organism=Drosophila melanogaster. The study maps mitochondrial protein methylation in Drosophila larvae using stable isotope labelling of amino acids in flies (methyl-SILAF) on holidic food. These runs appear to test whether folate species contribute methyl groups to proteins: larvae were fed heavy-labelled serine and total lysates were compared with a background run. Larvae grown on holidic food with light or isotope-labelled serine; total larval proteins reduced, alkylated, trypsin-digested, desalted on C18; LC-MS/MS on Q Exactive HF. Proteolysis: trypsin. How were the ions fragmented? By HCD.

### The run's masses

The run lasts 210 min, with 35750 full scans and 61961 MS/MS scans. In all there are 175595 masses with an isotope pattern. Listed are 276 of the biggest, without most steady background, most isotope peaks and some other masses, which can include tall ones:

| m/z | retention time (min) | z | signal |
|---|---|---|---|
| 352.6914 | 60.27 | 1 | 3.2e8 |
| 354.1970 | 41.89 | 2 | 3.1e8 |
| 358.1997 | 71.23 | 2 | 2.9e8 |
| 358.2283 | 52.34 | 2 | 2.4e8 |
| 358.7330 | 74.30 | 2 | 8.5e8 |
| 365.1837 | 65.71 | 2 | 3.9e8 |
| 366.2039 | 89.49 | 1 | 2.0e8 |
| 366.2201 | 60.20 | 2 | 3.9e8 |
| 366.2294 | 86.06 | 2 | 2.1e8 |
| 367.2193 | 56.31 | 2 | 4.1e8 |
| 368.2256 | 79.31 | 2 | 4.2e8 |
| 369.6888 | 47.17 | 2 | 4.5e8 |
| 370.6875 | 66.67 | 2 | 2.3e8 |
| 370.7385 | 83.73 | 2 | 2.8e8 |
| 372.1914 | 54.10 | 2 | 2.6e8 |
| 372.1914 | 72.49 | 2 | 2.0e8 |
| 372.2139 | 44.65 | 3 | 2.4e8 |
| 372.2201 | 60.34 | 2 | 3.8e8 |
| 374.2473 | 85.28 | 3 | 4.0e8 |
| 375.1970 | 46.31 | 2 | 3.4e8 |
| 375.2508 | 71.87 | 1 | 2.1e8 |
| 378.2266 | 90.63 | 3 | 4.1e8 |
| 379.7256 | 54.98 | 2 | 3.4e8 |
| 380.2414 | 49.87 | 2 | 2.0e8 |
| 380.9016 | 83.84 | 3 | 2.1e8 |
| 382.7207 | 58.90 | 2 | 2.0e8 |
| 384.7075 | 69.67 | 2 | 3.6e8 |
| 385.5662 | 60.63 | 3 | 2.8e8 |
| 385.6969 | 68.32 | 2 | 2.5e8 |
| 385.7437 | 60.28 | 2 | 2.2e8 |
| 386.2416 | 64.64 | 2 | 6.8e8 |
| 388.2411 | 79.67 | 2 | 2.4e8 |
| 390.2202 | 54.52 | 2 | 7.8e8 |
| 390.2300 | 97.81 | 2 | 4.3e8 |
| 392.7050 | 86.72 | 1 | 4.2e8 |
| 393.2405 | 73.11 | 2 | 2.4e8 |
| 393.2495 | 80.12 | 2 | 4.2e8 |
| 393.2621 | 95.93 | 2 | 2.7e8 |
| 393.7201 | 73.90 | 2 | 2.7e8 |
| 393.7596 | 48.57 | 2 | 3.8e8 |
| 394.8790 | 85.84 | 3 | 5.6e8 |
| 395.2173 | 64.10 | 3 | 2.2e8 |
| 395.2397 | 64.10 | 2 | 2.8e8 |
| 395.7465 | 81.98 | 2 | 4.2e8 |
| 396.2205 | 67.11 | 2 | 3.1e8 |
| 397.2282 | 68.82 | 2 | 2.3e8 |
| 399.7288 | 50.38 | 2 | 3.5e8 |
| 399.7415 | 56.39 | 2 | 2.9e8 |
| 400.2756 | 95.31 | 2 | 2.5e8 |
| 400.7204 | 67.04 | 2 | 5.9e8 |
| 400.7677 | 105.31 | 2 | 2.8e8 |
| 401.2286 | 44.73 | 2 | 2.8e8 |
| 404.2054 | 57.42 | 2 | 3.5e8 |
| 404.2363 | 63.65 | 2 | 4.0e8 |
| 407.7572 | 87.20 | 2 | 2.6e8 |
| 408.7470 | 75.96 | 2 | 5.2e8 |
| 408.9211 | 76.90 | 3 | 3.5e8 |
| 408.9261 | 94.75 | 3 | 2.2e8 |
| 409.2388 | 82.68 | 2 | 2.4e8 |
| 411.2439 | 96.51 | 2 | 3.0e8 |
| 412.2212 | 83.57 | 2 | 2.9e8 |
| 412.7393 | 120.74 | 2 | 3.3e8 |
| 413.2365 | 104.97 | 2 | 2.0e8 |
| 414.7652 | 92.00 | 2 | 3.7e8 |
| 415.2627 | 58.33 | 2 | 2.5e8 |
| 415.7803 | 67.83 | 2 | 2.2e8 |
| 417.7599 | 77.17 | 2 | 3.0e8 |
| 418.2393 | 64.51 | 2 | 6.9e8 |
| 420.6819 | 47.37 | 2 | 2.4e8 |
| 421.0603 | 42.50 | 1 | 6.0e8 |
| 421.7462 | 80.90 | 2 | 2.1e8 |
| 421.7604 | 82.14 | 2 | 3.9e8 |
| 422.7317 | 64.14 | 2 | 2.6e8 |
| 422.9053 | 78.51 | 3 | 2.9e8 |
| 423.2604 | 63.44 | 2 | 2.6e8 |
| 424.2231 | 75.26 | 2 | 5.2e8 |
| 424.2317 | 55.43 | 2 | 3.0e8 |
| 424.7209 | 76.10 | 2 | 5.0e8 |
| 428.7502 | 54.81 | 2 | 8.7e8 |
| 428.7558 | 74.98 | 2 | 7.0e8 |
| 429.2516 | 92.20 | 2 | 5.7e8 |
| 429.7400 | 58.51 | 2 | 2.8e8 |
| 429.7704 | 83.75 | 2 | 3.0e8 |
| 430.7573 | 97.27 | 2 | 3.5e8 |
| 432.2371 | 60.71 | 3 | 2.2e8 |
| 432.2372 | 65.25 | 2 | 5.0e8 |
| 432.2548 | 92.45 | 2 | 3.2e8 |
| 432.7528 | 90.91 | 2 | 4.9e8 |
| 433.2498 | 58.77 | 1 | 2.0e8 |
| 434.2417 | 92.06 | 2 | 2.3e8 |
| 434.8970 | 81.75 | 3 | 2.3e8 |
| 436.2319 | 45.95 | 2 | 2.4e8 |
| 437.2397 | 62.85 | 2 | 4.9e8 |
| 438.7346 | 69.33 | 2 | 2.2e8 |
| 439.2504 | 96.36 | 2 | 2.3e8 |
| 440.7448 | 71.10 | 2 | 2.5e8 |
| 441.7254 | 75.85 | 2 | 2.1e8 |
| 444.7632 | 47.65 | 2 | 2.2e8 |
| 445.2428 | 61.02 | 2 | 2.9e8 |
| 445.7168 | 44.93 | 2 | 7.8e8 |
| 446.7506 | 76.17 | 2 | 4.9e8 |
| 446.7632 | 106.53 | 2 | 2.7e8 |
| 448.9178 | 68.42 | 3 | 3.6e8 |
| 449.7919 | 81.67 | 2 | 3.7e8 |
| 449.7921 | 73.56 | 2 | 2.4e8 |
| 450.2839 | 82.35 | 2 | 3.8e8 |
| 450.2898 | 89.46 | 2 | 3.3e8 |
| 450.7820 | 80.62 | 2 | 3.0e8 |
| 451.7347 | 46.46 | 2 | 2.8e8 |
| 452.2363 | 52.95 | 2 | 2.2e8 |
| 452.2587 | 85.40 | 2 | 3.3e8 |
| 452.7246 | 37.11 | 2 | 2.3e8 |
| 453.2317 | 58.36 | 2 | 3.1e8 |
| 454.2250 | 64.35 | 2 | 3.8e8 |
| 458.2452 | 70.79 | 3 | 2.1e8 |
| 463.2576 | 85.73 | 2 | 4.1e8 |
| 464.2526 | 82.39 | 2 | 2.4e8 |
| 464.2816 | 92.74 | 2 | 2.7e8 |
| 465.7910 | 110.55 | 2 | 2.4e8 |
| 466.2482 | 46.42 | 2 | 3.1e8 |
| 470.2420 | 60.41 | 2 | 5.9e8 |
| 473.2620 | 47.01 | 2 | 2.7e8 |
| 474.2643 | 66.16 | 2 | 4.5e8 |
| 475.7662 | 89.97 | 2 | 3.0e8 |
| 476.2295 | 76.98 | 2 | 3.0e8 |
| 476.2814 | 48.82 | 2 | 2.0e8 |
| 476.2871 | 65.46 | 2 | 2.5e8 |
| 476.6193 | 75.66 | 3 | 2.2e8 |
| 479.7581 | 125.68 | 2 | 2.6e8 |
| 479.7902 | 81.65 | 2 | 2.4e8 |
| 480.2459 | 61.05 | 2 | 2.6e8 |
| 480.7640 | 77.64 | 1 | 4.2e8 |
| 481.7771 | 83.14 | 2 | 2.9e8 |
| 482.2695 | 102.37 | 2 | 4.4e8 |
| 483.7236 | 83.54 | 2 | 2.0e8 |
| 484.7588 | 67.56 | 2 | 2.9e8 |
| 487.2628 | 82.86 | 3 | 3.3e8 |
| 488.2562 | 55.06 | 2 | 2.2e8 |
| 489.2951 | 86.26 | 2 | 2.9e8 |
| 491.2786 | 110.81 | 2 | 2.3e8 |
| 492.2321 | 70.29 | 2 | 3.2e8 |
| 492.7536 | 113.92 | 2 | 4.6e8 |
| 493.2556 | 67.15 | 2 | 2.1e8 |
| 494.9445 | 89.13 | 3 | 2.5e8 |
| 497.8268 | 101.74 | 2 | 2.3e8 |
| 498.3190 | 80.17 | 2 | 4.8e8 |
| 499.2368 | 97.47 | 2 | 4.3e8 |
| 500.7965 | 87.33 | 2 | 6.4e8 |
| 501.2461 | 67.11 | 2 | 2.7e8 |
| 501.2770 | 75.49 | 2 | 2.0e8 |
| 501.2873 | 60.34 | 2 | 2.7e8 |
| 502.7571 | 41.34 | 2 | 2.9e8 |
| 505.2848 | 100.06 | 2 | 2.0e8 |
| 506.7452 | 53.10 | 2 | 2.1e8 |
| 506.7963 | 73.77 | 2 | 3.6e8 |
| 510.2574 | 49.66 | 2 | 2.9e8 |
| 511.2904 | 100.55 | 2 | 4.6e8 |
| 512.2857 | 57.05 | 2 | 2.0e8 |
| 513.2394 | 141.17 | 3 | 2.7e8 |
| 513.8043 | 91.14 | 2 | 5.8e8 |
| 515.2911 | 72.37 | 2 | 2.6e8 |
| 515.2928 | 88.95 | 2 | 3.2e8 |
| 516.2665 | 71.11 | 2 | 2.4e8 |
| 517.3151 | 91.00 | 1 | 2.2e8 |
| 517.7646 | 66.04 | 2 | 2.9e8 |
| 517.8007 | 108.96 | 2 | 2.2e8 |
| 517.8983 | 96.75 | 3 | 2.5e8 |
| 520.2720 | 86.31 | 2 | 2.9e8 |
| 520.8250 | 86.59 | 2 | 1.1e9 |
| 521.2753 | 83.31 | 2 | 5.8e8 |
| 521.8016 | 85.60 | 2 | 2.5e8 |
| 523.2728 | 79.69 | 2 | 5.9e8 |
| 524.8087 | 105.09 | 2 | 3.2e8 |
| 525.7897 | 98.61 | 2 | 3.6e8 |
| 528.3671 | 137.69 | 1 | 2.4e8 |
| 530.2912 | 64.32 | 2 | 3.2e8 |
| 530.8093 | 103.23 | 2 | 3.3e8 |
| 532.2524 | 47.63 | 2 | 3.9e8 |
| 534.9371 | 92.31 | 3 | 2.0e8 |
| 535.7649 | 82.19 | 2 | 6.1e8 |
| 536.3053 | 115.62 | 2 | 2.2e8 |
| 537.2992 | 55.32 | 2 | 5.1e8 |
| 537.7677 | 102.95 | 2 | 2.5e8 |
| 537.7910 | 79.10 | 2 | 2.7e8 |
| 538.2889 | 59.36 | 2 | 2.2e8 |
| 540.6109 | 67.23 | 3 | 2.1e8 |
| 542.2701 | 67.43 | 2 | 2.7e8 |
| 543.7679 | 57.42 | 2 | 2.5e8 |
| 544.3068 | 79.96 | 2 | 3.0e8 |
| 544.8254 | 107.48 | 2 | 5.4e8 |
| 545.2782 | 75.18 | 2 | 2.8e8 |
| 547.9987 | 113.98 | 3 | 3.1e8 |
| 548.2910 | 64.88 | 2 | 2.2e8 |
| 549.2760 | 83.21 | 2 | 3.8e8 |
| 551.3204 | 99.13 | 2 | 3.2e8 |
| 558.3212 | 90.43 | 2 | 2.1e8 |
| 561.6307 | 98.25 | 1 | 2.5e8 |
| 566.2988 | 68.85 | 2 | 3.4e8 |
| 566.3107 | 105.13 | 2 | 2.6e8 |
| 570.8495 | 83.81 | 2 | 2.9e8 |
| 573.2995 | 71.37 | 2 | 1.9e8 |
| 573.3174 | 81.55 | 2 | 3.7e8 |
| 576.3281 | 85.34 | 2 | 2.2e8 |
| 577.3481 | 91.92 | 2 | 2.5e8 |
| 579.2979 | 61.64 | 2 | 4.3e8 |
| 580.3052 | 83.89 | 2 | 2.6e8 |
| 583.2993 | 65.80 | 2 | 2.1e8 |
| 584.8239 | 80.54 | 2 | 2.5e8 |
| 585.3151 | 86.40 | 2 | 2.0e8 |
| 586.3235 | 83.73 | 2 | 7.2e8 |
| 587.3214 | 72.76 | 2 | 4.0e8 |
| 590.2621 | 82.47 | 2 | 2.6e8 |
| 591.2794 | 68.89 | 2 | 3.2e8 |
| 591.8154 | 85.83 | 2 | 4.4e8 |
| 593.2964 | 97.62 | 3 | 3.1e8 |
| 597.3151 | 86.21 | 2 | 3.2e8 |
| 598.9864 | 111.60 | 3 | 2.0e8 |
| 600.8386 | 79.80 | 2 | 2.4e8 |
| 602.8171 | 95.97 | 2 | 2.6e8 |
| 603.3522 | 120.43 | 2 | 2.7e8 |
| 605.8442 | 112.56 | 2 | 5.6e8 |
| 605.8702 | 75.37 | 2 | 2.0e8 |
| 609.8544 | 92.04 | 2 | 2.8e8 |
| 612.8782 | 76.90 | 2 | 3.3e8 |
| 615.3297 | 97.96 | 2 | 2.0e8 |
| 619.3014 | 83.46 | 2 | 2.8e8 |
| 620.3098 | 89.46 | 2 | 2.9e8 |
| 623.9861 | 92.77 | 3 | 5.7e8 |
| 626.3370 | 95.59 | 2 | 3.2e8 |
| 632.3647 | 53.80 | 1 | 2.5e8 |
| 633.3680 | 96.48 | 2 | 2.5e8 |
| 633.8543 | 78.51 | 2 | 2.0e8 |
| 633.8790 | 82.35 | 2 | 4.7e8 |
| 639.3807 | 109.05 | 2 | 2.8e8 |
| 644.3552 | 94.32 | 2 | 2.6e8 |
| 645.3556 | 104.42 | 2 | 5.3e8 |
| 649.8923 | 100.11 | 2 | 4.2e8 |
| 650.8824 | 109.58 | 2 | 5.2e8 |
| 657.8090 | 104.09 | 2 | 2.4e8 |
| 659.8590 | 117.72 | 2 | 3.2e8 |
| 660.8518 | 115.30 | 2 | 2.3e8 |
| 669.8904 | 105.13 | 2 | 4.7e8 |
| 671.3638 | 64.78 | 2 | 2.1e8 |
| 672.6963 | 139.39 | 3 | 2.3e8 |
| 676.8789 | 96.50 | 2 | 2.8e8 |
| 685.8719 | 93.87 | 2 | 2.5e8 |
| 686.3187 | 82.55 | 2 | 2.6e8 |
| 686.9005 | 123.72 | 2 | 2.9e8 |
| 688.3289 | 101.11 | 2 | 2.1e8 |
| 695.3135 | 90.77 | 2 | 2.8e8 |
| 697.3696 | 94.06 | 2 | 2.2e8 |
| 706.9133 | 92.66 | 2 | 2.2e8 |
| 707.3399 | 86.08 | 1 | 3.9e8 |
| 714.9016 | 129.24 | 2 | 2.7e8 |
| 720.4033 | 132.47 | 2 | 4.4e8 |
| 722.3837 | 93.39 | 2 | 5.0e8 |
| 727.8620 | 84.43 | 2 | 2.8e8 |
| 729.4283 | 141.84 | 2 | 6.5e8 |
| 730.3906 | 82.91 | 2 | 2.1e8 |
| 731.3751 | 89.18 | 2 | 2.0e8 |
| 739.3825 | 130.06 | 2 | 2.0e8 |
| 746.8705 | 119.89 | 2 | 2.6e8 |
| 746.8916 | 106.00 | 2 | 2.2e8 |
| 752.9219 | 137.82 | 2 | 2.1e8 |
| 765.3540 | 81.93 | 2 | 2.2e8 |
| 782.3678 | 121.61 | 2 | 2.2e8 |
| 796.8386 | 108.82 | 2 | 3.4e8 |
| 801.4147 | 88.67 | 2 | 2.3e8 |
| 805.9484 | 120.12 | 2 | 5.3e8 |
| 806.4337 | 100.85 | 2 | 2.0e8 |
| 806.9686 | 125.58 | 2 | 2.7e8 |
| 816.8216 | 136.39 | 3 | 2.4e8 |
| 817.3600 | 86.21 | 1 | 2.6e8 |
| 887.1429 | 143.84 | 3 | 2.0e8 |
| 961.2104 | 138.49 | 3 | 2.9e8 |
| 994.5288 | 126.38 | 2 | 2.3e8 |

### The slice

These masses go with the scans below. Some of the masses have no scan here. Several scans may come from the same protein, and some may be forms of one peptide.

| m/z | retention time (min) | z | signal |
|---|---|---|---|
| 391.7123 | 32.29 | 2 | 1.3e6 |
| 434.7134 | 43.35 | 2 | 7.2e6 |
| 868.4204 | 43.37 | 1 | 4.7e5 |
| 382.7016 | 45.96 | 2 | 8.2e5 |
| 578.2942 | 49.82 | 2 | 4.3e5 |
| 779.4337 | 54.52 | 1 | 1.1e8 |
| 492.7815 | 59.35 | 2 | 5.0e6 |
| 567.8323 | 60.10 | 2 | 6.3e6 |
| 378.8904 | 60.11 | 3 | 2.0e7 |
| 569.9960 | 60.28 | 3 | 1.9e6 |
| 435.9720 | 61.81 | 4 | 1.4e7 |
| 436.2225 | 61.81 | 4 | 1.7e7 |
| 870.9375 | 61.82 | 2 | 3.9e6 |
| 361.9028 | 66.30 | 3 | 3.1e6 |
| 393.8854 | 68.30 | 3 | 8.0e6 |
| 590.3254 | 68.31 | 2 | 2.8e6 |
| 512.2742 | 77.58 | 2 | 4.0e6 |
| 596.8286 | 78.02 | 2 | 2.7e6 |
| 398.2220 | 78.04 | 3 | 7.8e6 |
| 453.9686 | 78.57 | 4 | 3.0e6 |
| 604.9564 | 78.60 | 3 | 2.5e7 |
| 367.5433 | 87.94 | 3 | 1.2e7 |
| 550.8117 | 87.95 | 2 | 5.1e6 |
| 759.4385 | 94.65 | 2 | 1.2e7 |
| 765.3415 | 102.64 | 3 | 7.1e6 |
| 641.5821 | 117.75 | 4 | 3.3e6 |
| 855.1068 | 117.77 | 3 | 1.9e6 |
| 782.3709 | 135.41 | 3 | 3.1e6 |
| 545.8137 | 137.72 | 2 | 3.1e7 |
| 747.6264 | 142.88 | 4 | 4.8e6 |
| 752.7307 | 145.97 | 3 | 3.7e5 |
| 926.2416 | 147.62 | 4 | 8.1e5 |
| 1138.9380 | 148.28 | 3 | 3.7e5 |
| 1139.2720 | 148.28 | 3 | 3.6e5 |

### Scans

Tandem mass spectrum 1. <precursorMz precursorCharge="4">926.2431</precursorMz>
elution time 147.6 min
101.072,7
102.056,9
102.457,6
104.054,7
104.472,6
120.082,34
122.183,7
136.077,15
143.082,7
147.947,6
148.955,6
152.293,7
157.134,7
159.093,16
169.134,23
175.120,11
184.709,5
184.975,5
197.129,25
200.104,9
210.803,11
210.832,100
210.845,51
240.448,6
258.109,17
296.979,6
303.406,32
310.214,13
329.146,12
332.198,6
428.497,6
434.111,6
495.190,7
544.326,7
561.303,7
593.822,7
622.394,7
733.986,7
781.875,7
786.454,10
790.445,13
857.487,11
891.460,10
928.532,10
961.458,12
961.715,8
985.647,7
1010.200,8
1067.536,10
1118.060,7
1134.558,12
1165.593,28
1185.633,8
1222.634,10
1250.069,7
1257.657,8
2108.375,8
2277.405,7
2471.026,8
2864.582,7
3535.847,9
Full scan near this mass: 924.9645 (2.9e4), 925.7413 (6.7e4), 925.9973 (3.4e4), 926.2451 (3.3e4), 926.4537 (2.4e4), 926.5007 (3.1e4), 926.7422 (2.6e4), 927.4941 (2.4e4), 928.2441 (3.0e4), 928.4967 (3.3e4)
Best match: LAFLNVQAAQEALPVIVDIMGEELGWSKDEKER as its M+3 isotope, 90%
Fragment annotation: 120.082 (imm(F)); 1165.593 (y20²⁺); 159.093 (imm(W)); 310.214 (LPV internal); 1134.558 (y9); 329.146 (AQE internal); 961.458 (y16²⁺); 857.487 (b8); 175.120 (y1); 1067.536 (y18²⁺); 786.454 (b7); 891.460 (y7); 928.532 (b9); 102.056 (imm(E)); 1185.633 (b11); 1257.657 (y22²⁺); 561.303 (y4); 101.072 (imm(Q)); 781.875 (y13²⁺); 157.134 (a2); 104.054 (imm(M)); 332.198 (b3)

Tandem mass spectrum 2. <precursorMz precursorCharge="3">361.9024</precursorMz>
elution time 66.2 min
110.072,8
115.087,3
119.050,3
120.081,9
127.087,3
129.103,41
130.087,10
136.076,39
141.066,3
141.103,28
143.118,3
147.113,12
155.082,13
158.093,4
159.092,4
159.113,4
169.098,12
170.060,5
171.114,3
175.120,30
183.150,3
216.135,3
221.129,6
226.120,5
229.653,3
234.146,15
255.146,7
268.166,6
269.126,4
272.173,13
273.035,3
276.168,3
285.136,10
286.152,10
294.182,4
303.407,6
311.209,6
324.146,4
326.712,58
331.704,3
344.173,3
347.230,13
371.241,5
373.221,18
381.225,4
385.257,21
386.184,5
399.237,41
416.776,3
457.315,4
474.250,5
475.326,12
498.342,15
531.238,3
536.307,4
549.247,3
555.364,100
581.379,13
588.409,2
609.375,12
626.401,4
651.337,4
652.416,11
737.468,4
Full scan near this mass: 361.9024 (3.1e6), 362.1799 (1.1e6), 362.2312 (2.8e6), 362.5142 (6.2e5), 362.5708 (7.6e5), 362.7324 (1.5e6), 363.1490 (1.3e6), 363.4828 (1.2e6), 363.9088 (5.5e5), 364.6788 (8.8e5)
Best match: ERIPIKLSK, 99%
Fragment annotation: 399.237 (b3); 129.103 (y1-H2O); 234.146 (y2); 581.379 (a5); 347.230 (y3); 609.375 (b5); 475.326 (y4); 147.113 (y1); 286.152 (b2); 130.087 (y1-NH3); 371.241 (a3); 269.126 (b2-NH3); 737.468 (b6); 457.315 (y4-H2O); 381.225 (b3-H2O); 216.135 (y2-H2O); 416.776 (b7-H2O²⁺); 229.653 (y4-NH3²⁺); 588.409 (y5)

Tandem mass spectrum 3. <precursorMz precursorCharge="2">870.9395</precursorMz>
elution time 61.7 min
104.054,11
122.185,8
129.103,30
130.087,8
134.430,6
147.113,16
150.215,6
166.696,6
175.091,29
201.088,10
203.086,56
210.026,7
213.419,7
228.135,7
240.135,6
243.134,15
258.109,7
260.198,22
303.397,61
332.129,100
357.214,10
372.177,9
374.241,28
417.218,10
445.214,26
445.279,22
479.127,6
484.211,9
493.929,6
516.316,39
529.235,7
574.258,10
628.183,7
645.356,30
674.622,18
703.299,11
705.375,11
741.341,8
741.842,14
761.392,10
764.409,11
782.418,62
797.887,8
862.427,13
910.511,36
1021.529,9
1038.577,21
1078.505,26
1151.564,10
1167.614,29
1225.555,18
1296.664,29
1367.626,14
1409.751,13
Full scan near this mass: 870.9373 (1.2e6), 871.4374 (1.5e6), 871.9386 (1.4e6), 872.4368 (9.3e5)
Best match: MAELEEQKHEAANLK, 99%
Fragment annotation: 332.129 (b3); 782.418 (y7); 203.086 (b2); 516.316 (y5); 910.511 (y8); 129.103 (y1-H2O); 645.356 (y6); 1167.614 (y10); 1296.664 (y11); 175.091 (a2); 374.241 (y3); 1078.505 (b9-H2O); 445.214 (b4); 445.279 (y4); 260.198 (y2); 1038.577 (y9); 1225.555 (b10); 147.113 (y1); 243.134 (EL internal); 741.842 (b13²⁺+i); 1367.626 (b12); 862.427 (parent-NH3²⁺); 1409.751 (y12); 703.299 (b6); 764.409 (y7-H2O); 104.054 (imm(M)); 705.375 (y12²⁺); 357.214 (y3-NH3); 417.218 (a4); 574.258 (b5); 201.088 (AE internal); 372.177 (ELE internal); 130.087 (y1-NH3); 797.887 (b14²⁺); 741.341 (b13²⁺); 228.135 (NL internal); 258.109 (EQ internal)

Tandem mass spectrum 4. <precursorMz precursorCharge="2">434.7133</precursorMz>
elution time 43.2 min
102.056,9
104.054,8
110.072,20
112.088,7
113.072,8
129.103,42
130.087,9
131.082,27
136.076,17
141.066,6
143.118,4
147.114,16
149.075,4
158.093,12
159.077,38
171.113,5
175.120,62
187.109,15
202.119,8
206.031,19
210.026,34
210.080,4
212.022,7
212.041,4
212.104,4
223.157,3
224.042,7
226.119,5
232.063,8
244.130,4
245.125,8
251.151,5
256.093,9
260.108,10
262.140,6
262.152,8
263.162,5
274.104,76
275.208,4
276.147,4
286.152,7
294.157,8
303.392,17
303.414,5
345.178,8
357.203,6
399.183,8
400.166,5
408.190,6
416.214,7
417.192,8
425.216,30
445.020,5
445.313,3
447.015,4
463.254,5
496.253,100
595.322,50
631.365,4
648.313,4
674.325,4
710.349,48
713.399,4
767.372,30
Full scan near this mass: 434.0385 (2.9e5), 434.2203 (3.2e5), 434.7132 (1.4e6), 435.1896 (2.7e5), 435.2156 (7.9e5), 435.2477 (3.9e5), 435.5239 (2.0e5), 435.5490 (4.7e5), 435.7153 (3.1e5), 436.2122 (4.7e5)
Best match: TGDVAYSR, 99%
Fragment annotation: 496.253 (y4); 274.104 (b3); 175.120 (y1); 595.322 (y5); 710.349 (y6); 159.077 (b2); 767.372 (y7); 425.216 (y3); 131.082 (a2); 136.076 (imm(Y)); 158.093 (y1-NH3); 256.093 (b3-H2O); 262.152 (y2); 245.125 (y2-NH3); 112.088 (imm(R-NH3)); 408.190 (y3-NH3); 141.066 (b2-H2O); 171.113 (VA internal); 143.118 (VA-CO internal)

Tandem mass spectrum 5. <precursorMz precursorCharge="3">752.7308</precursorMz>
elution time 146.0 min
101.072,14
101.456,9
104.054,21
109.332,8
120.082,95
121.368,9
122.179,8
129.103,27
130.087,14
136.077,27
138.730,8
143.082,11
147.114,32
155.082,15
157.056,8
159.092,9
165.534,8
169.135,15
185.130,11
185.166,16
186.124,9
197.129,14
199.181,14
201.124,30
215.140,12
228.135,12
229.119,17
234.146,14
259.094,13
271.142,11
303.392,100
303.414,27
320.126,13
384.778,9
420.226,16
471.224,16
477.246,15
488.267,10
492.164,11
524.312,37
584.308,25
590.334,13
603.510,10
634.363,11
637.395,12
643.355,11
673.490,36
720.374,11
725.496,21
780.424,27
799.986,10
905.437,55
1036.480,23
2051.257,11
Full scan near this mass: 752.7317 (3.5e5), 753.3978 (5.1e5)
Best match: AAQEALPVIVDIMGEELGWSK, 99%
Fragment annotation: 905.437 (y8); 524.312 (PVIVD internal); 147.114 (y1); 780.424 (b8); 129.103 (y1-H2O); 584.308 (b6); 1036.480 (y9); 104.054 (imm(M)); 471.224 (b5); 420.226 (y3); 477.246 (y4); 130.087 (y1-NH3); 101.072 (imm(Q)); 234.146 (y2); 590.334 (y5); 637.395 (PVIVDI internal); 271.142 (b3); 143.082 (b2); 159.092 (imm(W))

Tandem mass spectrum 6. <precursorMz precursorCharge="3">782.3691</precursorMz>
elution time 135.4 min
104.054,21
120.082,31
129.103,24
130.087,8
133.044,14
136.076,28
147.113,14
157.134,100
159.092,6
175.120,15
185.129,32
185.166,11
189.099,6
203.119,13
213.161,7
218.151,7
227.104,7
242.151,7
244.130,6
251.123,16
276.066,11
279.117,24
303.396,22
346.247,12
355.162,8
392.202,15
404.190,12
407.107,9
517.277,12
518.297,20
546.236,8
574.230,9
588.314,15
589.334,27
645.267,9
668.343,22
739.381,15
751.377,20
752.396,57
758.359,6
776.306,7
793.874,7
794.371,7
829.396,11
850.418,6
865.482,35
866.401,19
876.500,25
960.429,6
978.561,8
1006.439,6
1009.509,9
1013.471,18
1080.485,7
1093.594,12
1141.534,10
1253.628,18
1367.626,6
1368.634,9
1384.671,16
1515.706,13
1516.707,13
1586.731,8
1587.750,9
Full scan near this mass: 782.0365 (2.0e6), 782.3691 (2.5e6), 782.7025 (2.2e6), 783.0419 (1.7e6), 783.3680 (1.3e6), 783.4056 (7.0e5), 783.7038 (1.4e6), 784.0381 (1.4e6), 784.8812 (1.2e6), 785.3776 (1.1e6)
Best match: IVDDC(+57.02)GGAFAMGC(+57.02)IGGGVFQAIK as its M+2 isotope, 55%
Fragment annotation: 120.082 (imm(F)); 589.334 (y5-NH3); 876.500 (y9); 129.103 (y1-H2O); 104.054 (imm(M)); 133.044 (imm(C(cam))); 147.113 (y1); 185.166 (a2); 130.087 (y1-NH3); 213.161 (b2); 1006.439 (b10)

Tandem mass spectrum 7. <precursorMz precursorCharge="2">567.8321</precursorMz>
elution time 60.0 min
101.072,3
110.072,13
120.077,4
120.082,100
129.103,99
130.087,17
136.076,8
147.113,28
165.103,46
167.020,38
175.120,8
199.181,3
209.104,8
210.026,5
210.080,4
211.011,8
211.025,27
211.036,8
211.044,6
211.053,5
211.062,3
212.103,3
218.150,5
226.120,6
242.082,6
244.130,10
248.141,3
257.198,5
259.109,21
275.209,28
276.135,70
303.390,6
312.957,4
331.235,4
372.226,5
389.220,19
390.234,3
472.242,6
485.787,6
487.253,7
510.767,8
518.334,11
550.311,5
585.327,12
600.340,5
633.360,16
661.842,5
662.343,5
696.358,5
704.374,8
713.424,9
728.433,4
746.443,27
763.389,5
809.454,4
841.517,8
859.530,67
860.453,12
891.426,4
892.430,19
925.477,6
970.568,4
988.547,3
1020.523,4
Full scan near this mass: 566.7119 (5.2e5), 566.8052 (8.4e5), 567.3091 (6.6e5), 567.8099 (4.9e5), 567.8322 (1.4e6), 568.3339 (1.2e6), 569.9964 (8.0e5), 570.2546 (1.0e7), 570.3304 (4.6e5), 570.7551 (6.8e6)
Best match: FQLIDKDKK, 99%
Fragment annotation: 120.082 (imm(F)); 129.103 (y1-H2O); 276.135 (b2); 859.530 (y7); 275.209 (y2); 147.113 (y1); 746.443 (y6); 259.109 (b2-NH3); 389.220 (b3); 130.087 (y1-NH3); 633.360 (y5); 860.453 (b7); 518.334 (y4); 244.130 (DK internal); 841.517 (y7-H2O); 487.253 (DKDK internal); 472.242 (IDKD internal); 485.787 (y8-NH3²⁺); 372.226 (y3-H2O); 257.198 (y2-H2O); 728.433 (y6-H2O); 970.568 (y8-NH3); 101.072 (imm(Q)); 390.234 (y3); 248.141 (a2); 988.547 (b8)

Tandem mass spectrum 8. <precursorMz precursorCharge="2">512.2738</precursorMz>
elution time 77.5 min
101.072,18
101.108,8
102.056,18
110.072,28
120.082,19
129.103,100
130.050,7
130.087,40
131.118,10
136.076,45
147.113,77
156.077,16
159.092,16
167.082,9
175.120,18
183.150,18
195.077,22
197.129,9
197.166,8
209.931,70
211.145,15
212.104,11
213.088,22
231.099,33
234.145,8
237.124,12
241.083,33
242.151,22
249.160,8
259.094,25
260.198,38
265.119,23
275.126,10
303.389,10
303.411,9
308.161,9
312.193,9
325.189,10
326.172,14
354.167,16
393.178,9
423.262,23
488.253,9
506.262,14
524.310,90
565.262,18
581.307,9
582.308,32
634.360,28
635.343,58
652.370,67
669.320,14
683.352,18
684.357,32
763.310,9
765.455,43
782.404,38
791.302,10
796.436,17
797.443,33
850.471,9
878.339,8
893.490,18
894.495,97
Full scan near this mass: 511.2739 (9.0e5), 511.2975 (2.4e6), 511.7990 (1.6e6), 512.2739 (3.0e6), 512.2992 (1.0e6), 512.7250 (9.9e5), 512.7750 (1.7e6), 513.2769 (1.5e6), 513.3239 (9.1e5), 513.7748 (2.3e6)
Best match: EEIQTYIK, 99%
Fragment annotation: 129.103 (y1-H2O); 894.495 (y7); 524.310 (y4); 147.113 (y1); 652.370 (y5); 635.343 (y5-NH3); 136.076 (imm(Y)); 765.455 (y6); 130.087 (y1-NH3); 260.198 (y2); 231.099 (a2); 241.083 (b2-H2O); 634.360 (y5-H2O); 259.094 (b2); 423.262 (y3); 265.119 (TY internal); 242.151 (IQ internal); 101.072 (imm(Q)); 102.056 (a1); 354.167 (b3-H2O); 506.262 (IQTY internal); 237.124 (TY-CO internal); 393.178 (QTY internal); 101.108 (imm(K))
Probable co-eluting peptide: KPLTPYFR, charge 2, m/z 511.30; its peaks: 175.120 (y1); 582.308 (y4); 683.352 (y5); 796.436 (y6); 893.490 (y7)

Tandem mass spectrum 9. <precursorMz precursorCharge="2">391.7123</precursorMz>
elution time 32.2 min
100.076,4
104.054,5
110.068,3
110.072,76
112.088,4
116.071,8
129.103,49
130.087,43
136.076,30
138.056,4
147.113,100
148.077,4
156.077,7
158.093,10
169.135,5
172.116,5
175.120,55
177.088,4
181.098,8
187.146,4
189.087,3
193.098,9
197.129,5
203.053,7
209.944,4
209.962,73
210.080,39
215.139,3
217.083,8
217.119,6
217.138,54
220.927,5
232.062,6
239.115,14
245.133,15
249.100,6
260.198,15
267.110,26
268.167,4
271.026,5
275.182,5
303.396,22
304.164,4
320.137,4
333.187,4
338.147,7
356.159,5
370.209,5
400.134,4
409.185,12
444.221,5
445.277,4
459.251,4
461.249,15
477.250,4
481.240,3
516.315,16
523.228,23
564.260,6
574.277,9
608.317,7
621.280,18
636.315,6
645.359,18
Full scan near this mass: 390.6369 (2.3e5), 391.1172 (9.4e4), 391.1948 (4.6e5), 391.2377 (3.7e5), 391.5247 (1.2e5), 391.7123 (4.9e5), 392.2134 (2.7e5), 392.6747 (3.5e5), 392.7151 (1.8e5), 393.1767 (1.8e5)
Compared with scan 3, this peptide measures about 958.45 Da lighter. The peaks in common include that scan's y1, y2, y4, y5 and y6.
Best match: HEAANLK, 99%
Fragment annotation: 147.113 (y1); 110.072 (imm(H)); 129.103 (y1-H2O); 130.087 (y1-NH3); 267.110 (b2); 523.228 (b5); 645.359 (y6); 516.315 (y5); 260.198 (y2); 239.115 (a2); 409.185 (b4); 608.317 (a6); 338.147 (b3); 636.315 (b6); 249.100 (b2-H2O); 370.209 (AANL internal); 320.137 (b3-H2O); 445.277 (y4)

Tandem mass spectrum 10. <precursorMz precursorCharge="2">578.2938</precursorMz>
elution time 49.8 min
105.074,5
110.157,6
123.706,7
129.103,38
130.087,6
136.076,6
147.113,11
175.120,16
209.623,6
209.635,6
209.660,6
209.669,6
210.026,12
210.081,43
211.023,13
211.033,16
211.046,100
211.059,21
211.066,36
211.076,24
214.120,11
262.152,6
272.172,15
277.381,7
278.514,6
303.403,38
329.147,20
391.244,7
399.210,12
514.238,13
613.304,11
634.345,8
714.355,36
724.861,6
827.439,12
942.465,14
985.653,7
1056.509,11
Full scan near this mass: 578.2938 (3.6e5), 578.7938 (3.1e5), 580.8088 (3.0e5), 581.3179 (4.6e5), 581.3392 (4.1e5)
Best match: VNDLTVDHSR, 99%
Fragment annotation: 714.355 (y6); 329.147 (b3); 175.120 (y1); 942.465 (y8); 514.238 (y4); 827.439 (y7); 399.210 (y3); 613.304 (y5); 1056.509 (y9); 214.120 (b2); 262.152 (y2)

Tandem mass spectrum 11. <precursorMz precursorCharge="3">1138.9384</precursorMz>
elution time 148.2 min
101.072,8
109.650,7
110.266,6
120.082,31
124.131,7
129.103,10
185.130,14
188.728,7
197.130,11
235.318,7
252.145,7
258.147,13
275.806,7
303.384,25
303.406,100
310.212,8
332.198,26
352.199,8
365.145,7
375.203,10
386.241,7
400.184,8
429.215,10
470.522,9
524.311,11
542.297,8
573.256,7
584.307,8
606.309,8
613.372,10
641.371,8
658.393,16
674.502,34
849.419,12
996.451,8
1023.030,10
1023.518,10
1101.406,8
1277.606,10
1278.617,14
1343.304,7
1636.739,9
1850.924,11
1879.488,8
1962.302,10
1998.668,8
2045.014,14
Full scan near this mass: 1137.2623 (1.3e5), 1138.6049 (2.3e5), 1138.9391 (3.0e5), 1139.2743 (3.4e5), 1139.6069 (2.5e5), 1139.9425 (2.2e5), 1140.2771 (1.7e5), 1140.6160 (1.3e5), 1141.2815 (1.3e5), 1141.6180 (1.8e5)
Best match: LAFLNVQAAQEALPVIVDIMGEELGWSKDEK as its M+1 isotope, 90%
Fragment annotation: 120.082 (imm(F)); 332.198 (b3); 658.393 (b6); 185.130 (b2); 1278.617 (y11+i); 2045.014 (y18); 258.147 (y2-H2O); 849.419 (y7); 524.311 (PVIVD internal); 1277.606 (y11); 375.203 (FLN internal); 129.103 (y1-H2O); 1023.030 (y18²⁺); 1636.739 (y14); 542.297 (b5-NH3); 310.212 (LPV internal); 400.184 (AAQE internal); 641.371 (b6-NH3); 101.072 (imm(Q)); 606.309 (y5)

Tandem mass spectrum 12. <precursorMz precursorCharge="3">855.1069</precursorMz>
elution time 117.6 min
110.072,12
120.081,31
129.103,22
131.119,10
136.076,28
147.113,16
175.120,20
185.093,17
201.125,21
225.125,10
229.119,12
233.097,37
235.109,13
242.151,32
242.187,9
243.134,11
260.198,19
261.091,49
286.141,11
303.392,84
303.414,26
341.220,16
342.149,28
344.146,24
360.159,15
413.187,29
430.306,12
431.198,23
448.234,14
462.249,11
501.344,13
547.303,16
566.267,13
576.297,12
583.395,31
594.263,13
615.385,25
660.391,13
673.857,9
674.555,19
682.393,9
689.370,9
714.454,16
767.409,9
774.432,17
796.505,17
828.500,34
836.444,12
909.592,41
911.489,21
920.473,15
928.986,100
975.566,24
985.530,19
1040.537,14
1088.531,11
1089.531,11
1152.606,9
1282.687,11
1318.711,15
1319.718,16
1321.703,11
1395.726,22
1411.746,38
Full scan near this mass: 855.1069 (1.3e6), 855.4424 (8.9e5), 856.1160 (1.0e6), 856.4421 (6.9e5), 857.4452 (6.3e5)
Best match: EMVAYIPGIGHNLQEHNIVLC(+57.02)R, 99%
Fragment annotation: 928.986 (y16²⁺); 261.091 (b2); 233.097 (a2); 413.187 (b4-H2O); 136.076 (imm(Y)); 342.149 (b3-H2O); 431.198 (b4); 1395.726 (b13); 911.489 (y7); 175.120 (y1); 985.530 (y17²⁺); 774.432 (y6); 547.303 (y4); 360.159 (b3); 920.473 (y16-NH3²⁺); 448.234 (y3); 1040.537 (y8); 660.391 (y5); 594.263 (b5); 566.267 (a5); 110.072 (imm(H)); 462.249 (PGIGH internal); 689.370 (y11-H2O²⁺)

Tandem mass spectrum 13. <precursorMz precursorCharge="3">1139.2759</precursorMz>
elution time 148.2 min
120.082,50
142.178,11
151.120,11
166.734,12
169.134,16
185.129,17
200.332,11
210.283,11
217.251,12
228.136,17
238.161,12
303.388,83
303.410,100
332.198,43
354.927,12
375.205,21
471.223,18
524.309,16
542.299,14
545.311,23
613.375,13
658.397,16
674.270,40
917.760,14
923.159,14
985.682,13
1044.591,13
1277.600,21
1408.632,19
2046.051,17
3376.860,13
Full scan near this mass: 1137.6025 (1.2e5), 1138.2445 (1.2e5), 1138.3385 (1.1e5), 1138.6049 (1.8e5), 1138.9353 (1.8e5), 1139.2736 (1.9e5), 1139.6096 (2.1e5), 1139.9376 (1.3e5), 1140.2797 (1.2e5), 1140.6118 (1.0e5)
Best match: LAFLNVQAAQEALPVIVDIMGEELGWSKDEK as its M+2 isotope, 60%
Fragment annotation: 120.082 (imm(F)); 332.198 (b3); 375.205 (FLN internal); 1277.600 (y11); 1408.632 (y12); 185.129 (b2); 524.309 (PVIVD internal); 658.397 (b6); 542.299 (b5-NH3)

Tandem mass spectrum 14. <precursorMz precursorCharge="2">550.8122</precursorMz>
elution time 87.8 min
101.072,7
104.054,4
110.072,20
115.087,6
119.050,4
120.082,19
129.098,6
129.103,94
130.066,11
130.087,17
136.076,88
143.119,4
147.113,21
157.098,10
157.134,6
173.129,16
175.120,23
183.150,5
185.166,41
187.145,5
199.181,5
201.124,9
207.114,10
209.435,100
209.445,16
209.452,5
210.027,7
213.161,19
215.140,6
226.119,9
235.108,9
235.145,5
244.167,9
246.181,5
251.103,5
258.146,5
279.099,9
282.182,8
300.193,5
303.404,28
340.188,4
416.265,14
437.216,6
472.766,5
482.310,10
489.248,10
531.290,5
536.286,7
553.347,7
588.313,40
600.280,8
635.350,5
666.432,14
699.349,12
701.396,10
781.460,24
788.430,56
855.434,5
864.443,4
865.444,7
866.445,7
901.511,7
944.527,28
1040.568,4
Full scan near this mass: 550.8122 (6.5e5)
Best match: GVYDLAHVVK, 99%
Fragment annotation: 129.103 (a2); 136.076 (imm(Y)); 944.527 (y8); 781.460 (y7); 147.113 (y1); 110.072 (imm(H)); 130.087 (y1-NH3); 666.432 (y6); 157.098 (b2); 482.310 (y4); 553.347 (y5); 437.216 (DLAH internal); 246.181 (y2); 472.766 (y8²⁺); 855.434 (b8)

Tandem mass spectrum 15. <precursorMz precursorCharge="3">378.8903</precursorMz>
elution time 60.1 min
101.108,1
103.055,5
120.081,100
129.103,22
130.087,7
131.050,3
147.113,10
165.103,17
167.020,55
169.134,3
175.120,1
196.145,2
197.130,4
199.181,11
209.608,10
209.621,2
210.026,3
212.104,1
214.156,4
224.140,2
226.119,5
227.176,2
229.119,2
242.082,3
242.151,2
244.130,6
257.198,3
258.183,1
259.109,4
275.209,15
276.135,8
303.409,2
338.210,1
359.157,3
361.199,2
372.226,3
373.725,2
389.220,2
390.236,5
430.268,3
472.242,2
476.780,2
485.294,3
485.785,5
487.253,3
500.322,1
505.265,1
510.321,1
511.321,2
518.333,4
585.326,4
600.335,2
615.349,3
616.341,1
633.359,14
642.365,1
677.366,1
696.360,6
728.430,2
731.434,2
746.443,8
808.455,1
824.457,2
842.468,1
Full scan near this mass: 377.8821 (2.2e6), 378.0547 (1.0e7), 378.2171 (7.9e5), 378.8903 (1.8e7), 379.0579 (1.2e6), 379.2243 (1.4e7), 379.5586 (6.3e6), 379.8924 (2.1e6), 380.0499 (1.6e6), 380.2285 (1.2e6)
Same neutral mass as scan 7, in a different charge state and at about the same time. The peaks in common include scan 7's b2, b3, y1, y2, y3, y4, y5 and y6.
Best match: FQLIDKDKK, 99%
Fragment annotation: 120.081 (imm(F)); 129.103 (y1-H2O); 275.209 (y2); 633.359 (y5); 199.181 (LI-CO internal); 147.113 (y1); 276.135 (b2); 746.443 (y6); 130.087 (y1-NH3); 244.130 (DK internal); 485.785 (y8-NH3²⁺); 390.236 (y3); 518.333 (y4); 259.109 (b2-NH3); 214.156 (QL-CO internal); 359.157 (DKD internal); 615.349 (y5-H2O); 487.253 (DKDK internal); 257.198 (y2-H2O); 372.226 (y3-H2O); 430.268 (y7²⁺); 485.294 (y8-H2O²⁺); 373.725 (y6²⁺); 242.151 (QL internal); 472.242 (IDKD internal); 389.220 (b3); 227.176 (LI internal); 229.119 (ID internal); 728.430 (y6-H2O); 500.322 (y4-H2O); 258.183 (y2-NH3); 101.108 (imm(K))

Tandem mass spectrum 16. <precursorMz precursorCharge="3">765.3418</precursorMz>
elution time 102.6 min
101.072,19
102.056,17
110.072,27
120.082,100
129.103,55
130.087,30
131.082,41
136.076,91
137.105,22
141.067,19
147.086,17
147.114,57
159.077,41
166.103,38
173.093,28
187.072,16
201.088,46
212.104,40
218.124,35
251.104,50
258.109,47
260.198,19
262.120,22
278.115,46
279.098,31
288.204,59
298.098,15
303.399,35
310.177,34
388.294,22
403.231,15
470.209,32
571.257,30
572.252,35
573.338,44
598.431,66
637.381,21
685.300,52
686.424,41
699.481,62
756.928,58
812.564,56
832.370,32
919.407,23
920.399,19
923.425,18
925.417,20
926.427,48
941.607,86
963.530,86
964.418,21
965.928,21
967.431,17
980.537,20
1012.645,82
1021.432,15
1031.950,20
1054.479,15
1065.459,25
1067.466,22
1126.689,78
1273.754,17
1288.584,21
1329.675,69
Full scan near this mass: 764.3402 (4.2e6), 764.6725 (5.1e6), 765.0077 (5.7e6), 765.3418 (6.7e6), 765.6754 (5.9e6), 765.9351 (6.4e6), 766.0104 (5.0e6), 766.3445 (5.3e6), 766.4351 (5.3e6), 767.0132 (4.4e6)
Best match: no reliable match
Part of the spectrum fits: EGAFNAEITPIKLK, charge 2, m/z 765.93; its peaks: 147.114 (y1); 187.072 (b2); 258.109 (b3); 260.198 (y2); 388.294 (y3); 598.431 (y5); 699.481 (y6); 812.564 (y7); 941.607 (y8); 1012.645 (y9); 1126.689 (y10); 1273.754 (y11)

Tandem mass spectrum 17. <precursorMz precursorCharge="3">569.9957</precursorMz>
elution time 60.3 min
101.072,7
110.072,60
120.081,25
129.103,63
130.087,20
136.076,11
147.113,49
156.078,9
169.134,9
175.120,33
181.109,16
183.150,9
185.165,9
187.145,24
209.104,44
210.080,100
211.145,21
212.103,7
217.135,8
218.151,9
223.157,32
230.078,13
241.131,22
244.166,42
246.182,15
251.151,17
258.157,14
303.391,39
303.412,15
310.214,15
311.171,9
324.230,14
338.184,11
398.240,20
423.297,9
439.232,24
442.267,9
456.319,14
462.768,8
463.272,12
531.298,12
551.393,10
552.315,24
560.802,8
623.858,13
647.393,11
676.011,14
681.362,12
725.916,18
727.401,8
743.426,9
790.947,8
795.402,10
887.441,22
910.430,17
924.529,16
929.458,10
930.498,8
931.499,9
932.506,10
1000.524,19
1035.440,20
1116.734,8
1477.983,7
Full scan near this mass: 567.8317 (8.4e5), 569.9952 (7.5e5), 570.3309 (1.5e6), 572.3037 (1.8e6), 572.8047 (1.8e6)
Best match: TRPPRQPLDGKPFAK, 90%
Fragment annotation: 129.103 (y1-H2O); 147.113 (y1); 120.081 (imm(F)); 241.131 (b2-NH3); 130.087 (y1-NH3); 725.916 (y13²⁺); 258.157 (b2); 623.858 (b11²⁺); 531.298 (b9²⁺); 647.393 (y6); 338.184 (b3-NH3); 218.151 (y2); 101.072 (imm(Q))
Probable co-eluting peptide: NDDNELTYR, charge 2, m/z 570.26; its peaks: 175.120 (y1); 230.078 (b2); 439.232 (y3); 552.315 (y4); 681.362 (y5); 795.402 (y6); 910.430 (y7)

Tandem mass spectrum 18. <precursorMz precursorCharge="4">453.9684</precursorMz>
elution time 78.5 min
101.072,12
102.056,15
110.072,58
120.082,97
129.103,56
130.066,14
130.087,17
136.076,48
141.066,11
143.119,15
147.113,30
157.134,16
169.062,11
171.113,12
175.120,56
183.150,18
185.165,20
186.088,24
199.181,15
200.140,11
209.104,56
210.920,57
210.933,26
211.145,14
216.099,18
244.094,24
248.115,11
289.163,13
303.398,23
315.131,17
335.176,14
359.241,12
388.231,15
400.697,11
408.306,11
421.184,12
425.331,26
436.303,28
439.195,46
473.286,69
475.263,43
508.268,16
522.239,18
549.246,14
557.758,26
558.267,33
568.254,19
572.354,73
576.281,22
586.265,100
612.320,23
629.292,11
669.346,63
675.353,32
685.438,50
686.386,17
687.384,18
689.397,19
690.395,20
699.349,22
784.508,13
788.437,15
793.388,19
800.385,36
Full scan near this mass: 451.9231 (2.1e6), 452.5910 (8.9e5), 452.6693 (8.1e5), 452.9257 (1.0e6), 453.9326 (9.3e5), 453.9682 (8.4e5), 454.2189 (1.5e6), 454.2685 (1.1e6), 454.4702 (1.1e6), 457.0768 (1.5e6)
Best match: HATEFLANEMGHSVNR, 99%
Fragment annotation: 586.265 (b5); 120.082 (imm(F)); 669.346 (y6); 110.072 (imm(H)); 175.120 (y1); 209.104 (b2); 439.195 (b4); 475.263 (y4); 800.385 (y7); 558.267 (a5); 557.758 (y10²⁺); 186.088 (AN internal); 244.094 (NE internal); 612.320 (y5); 699.349 (b6); 568.254 (b5-H2O); 522.239 (y9²⁺); 216.099 (NE-CO internal); 315.131 (ANE internal); 388.231 (y3); 102.056 (imm(E)); 335.176 (y6²⁺); 549.246 (y10-NH3²⁺); 289.163 (y2); 421.184 (b4-H2O); 400.697 (y7²⁺)

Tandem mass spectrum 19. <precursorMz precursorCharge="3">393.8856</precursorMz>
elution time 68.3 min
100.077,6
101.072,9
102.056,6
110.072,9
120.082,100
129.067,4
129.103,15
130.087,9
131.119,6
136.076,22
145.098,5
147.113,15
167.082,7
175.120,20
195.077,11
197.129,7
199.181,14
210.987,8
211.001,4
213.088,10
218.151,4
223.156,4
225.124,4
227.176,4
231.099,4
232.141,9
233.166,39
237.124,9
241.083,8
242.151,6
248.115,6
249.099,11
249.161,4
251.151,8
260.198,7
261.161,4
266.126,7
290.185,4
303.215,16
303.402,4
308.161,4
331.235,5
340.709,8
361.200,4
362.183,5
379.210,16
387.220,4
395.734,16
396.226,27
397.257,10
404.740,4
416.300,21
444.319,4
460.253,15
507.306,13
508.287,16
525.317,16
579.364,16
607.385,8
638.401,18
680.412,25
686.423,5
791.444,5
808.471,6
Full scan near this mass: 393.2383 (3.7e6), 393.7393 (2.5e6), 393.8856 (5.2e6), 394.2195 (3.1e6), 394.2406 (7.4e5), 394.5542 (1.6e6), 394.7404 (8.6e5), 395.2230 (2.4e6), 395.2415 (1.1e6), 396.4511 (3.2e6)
Against scan 8, the neutral mass is about 156.10 Da heavier. Shifted by that mass: scan 8's y1 to 303.215 (y2 here), y2 to 416.300 (y3 here), y3 to 579.364 (y4 here), y4 to 680.412 (y5 here), y5 to 808.471 (y6 here).
Best match: EEIQTYIKR, 99%
Fragment annotation: 396.226 (y6-NH3²⁺); 680.412 (y5); 136.076 (imm(Y)); 416.300 (y3); 175.120 (y1); 303.215 (y2); 395.734 (y6-H2O²⁺); 579.364 (y4); 101.072 (imm(Q)); 340.709 (y5²⁺); 241.083 (b2-H2O); 808.471 (y6); 102.056 (a1); 791.444 (y6-NH3); 404.740 (y6²⁺); 290.185 (y4²⁺); 231.099 (a2)

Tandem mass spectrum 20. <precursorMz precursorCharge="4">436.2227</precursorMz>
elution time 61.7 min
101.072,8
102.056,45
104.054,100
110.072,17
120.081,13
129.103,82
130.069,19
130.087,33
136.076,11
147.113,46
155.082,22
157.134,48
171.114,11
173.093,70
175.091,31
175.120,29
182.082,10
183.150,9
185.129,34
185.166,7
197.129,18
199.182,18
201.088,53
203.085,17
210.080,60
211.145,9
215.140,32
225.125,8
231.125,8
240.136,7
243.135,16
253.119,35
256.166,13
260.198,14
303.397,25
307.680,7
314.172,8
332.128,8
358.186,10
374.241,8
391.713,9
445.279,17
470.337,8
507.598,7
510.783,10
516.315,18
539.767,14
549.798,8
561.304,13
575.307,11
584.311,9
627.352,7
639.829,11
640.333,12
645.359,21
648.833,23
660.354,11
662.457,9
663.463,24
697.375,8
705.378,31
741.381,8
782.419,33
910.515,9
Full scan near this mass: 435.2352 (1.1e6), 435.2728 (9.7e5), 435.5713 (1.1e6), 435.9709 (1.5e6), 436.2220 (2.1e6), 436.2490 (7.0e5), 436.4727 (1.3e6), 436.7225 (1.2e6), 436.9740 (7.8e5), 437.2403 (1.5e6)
Best match: MAELEEQKHEAANLK as its M+1 isotope, 99%
Fragment annotation: 104.054 (imm(M)); 129.103 (y1-H2O); 147.113 (y1); 102.056 (imm(E)); 782.419 (y7); 130.087 (y1-NH3); 705.378 (y12²⁺); 175.091 (a2); 648.833 (y11²⁺); 645.359 (y6); 516.315 (y5); 110.072 (imm(H)); 203.085 (b2); 445.279 (y4); 260.198 (y2); 640.333 (y11-H2O²⁺+i); 575.307 (y10-H2O²⁺); 639.829 (y11-H2O²⁺); 510.783 (y9-H2O²⁺); 584.311 (y10²⁺); 391.713 (y7²⁺); 910.515 (y8); 101.072 (imm(Q)); 332.128 (b3); 374.241 (y3); 314.172 (AEL internal); 627.352 (y6-H2O)

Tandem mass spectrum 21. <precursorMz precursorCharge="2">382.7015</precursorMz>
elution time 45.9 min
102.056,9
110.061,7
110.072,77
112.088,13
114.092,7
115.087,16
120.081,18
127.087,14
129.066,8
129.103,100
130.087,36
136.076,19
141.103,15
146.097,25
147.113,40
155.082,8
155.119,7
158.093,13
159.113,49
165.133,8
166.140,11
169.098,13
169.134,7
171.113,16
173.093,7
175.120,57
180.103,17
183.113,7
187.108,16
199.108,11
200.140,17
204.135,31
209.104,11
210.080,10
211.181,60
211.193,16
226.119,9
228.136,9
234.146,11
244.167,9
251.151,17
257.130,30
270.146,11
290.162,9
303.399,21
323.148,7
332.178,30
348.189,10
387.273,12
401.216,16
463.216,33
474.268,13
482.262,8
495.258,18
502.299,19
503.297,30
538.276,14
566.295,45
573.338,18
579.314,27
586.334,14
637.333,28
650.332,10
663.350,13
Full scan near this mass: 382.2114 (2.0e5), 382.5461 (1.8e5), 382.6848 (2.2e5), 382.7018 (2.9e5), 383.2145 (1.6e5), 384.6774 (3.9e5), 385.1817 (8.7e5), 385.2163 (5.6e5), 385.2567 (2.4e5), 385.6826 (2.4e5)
Best match: TPAFNSK, 99%
Fragment annotation: 129.103 (y1-H2O); 566.295 (y5); 147.113 (y1); 130.087 (y1-NH3); 332.178 (y6²⁺); 120.081 (imm(F)); 495.258 (y4); 171.113 (a2); 663.350 (y6); 270.146 (b3); 234.146 (y2); 199.108 (b2); 348.189 (y3)

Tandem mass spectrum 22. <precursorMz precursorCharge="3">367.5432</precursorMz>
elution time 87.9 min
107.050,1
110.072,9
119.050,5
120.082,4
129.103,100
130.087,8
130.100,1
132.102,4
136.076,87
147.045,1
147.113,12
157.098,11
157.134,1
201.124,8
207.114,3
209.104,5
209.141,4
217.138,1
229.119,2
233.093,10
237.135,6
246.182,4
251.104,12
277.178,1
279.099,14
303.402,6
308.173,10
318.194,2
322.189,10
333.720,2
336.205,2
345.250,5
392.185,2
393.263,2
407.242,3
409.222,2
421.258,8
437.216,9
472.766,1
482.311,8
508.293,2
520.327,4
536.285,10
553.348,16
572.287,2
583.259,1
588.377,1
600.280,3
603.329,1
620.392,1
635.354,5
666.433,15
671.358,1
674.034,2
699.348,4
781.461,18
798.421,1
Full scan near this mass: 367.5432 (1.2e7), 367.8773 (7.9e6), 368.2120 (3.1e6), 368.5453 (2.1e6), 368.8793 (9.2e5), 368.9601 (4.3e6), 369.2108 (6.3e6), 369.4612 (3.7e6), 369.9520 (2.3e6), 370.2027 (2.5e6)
The same neutral mass as scan 14, in a different charge state and at about the same time. Shared peaks include scan 14's b2, y1, y2, y4, y5, y6, y7 and y8²⁺.
Best match: GVYDLAHVVK, 99%
Fragment annotation: 129.103 (a2); 136.076 (imm(Y)); 781.461 (y7); 553.348 (y5); 666.433 (y6); 279.099 (YD internal); 251.104 (YD-CO internal); 147.113 (y1); 157.098 (b2); 308.173 (AHV internal); 322.189 (LAH internal); 110.072 (imm(H)); 437.216 (DLAH internal); 482.311 (y4); 201.124 (DL-CO internal); 421.258 (LAHV internal); 130.087 (y1-NH3); 237.135 (HV internal); 209.104 (AH internal); 345.250 (y3); 246.182 (y2); 209.141 (HV-CO internal); 407.242 (AHVV internal); 229.119 (DL internal); 392.185 (YDL internal); 336.205 (HVV internal); 333.720 (y6²⁺); 472.766 (y8²⁺); 277.178 (y5²⁺)

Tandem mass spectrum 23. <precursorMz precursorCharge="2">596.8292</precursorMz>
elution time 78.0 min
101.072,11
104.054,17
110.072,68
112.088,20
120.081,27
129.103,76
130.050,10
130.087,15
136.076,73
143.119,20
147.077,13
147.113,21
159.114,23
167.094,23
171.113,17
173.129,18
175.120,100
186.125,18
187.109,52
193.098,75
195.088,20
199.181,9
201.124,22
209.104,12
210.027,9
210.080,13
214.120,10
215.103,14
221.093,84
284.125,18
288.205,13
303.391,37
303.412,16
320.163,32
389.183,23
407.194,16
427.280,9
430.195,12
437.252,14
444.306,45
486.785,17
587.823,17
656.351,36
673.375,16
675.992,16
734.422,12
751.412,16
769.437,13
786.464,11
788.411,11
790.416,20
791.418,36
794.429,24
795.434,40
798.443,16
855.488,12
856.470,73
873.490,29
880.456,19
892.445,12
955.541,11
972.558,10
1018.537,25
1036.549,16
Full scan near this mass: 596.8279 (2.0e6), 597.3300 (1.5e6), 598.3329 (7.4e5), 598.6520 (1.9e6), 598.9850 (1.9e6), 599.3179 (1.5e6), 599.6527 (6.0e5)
Best match: GYVSINDIRR, 99%
Fragment annotation: 175.120 (y1); 221.093 (b2); 193.098 (a2); 856.470 (y7-NH3); 136.076 (imm(Y)); 187.109 (VS internal); 444.306 (y3); 656.351 (y5-NH3); 320.163 (b3); 873.490 (y7); 1018.537 (b9); 389.183 (b4-H2O); 159.114 (VS-CO internal); 201.124 (SI internal); 112.088 (imm(R-NH3)); 173.129 (SI-CO internal); 486.785 (y8²⁺); 587.823 (parent-H2O²⁺); 673.375 (y5); 407.194 (b4); 437.252 (y7²⁺); 769.437 (y6-NH3); 430.195 (SIND internal); 855.488 (y7-H2O); 955.541 (y8-NH3); 786.464 (y6); 972.558 (y8); 427.280 (y3-NH3)

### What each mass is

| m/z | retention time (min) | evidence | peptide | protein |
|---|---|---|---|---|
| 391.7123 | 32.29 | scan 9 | HEAANLK | Gpo1 |
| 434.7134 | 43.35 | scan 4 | TGDVAYSR | Gpo1 |
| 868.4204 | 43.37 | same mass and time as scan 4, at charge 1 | TGDVAYSR | Gpo1 |
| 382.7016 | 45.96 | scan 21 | TPAFNSK | Tudor-SN |
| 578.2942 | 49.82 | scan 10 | VNDLTVDHSR | Tudor-SN |
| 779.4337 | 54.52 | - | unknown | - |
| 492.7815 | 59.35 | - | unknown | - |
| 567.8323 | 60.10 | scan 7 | FQLIDKDKK | Gpo1 |
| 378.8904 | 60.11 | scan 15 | FQLIDKDKK | Gpo1 |
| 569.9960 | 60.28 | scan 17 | TRPPRQPLDGKPFAK | tko |
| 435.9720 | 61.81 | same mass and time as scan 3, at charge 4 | MAELEEQKHEAANLK | Gpo1 |
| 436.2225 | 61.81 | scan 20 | MAELEEQKHEAANLK as its M+1 isotope | Gpo1 |
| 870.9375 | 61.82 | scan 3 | MAELEEQKHEAANLK | Gpo1 |
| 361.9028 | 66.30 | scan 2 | ERIPIKLSK | Gpo1 |
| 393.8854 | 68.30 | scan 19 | EEIQTYIKR | Gpo1 |
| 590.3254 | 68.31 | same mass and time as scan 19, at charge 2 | EEIQTYIKR | Gpo1 |
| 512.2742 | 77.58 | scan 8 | EEIQTYIK | Gpo1 |
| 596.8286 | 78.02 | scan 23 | GYVSINDIRR | Gpo1 |
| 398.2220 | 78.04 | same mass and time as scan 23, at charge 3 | GYVSINDIRR | Gpo1 |
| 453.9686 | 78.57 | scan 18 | HATEFLANEMGHSVNR | Gpo1 |
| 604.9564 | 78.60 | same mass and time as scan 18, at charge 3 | HATEFLANEMGHSVNR | Gpo1 |
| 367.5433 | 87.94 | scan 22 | GVYDLAHVVK | tko |
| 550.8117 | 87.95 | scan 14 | GVYDLAHVVK | tko |
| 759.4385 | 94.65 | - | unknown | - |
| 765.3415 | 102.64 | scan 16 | unknown | - |
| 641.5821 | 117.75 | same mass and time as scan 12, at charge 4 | EMVAYIPGIGHNLQEHNIVLC(+57.02)R | tko |
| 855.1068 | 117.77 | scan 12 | EMVAYIPGIGHNLQEHNIVLC(+57.02)R | tko |
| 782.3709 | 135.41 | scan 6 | IVDDC(+57.02)GGAFAMGC(+57.02)IGGGVFQAIK as its M+2 isotope (uncertain) | MIP28909p (E8NH43), if the peptide is right |
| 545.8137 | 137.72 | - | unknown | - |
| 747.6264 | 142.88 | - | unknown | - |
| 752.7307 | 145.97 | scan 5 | AAQEALPVIVDIMGEELGWSK | Gpo1 |
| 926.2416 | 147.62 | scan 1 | LAFLNVQAAQEALPVIVDIMGEELGWSKDEKER as its M+3 isotope | Gpo1 |
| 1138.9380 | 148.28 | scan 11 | LAFLNVQAAQEALPVIVDIMGEELGWSKDEK as its M+1 isotope | Gpo1 |
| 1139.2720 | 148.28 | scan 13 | LAFLNVQAAQEALPVIVDIMGEELGWSKDEK as its M+2 isotope (uncertain) | Gpo1, if the peptide is right |

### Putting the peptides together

- Scans 1, 2, 3, 4, 5, 7, 8, 9, 11, 15, 18, 19, 20 and 23: 12 peptides of Glycerol-3-phosphate dehydrogenase (Gpo1, Q7K569). These scans cover residues 553-585, 589-604, 608-644, 688-695 and 699-713 of its 724 residues. Scan 13 may belong here too.
- Scans 10 and 21: 2 peptides of Staphylococcal nuclease domain-containing protein 1 (Tudor-SN, Q9W0S7). These scans cover residues 338-344 and 513-522 of its 926 residues.
- Scans 12, 14, 17 and 22: 3 peptides of Small ribosomal subunit protein uS12m (tko, P10735). These scans cover residues 45-59, 90-111 and 128-137 of its 140 residues.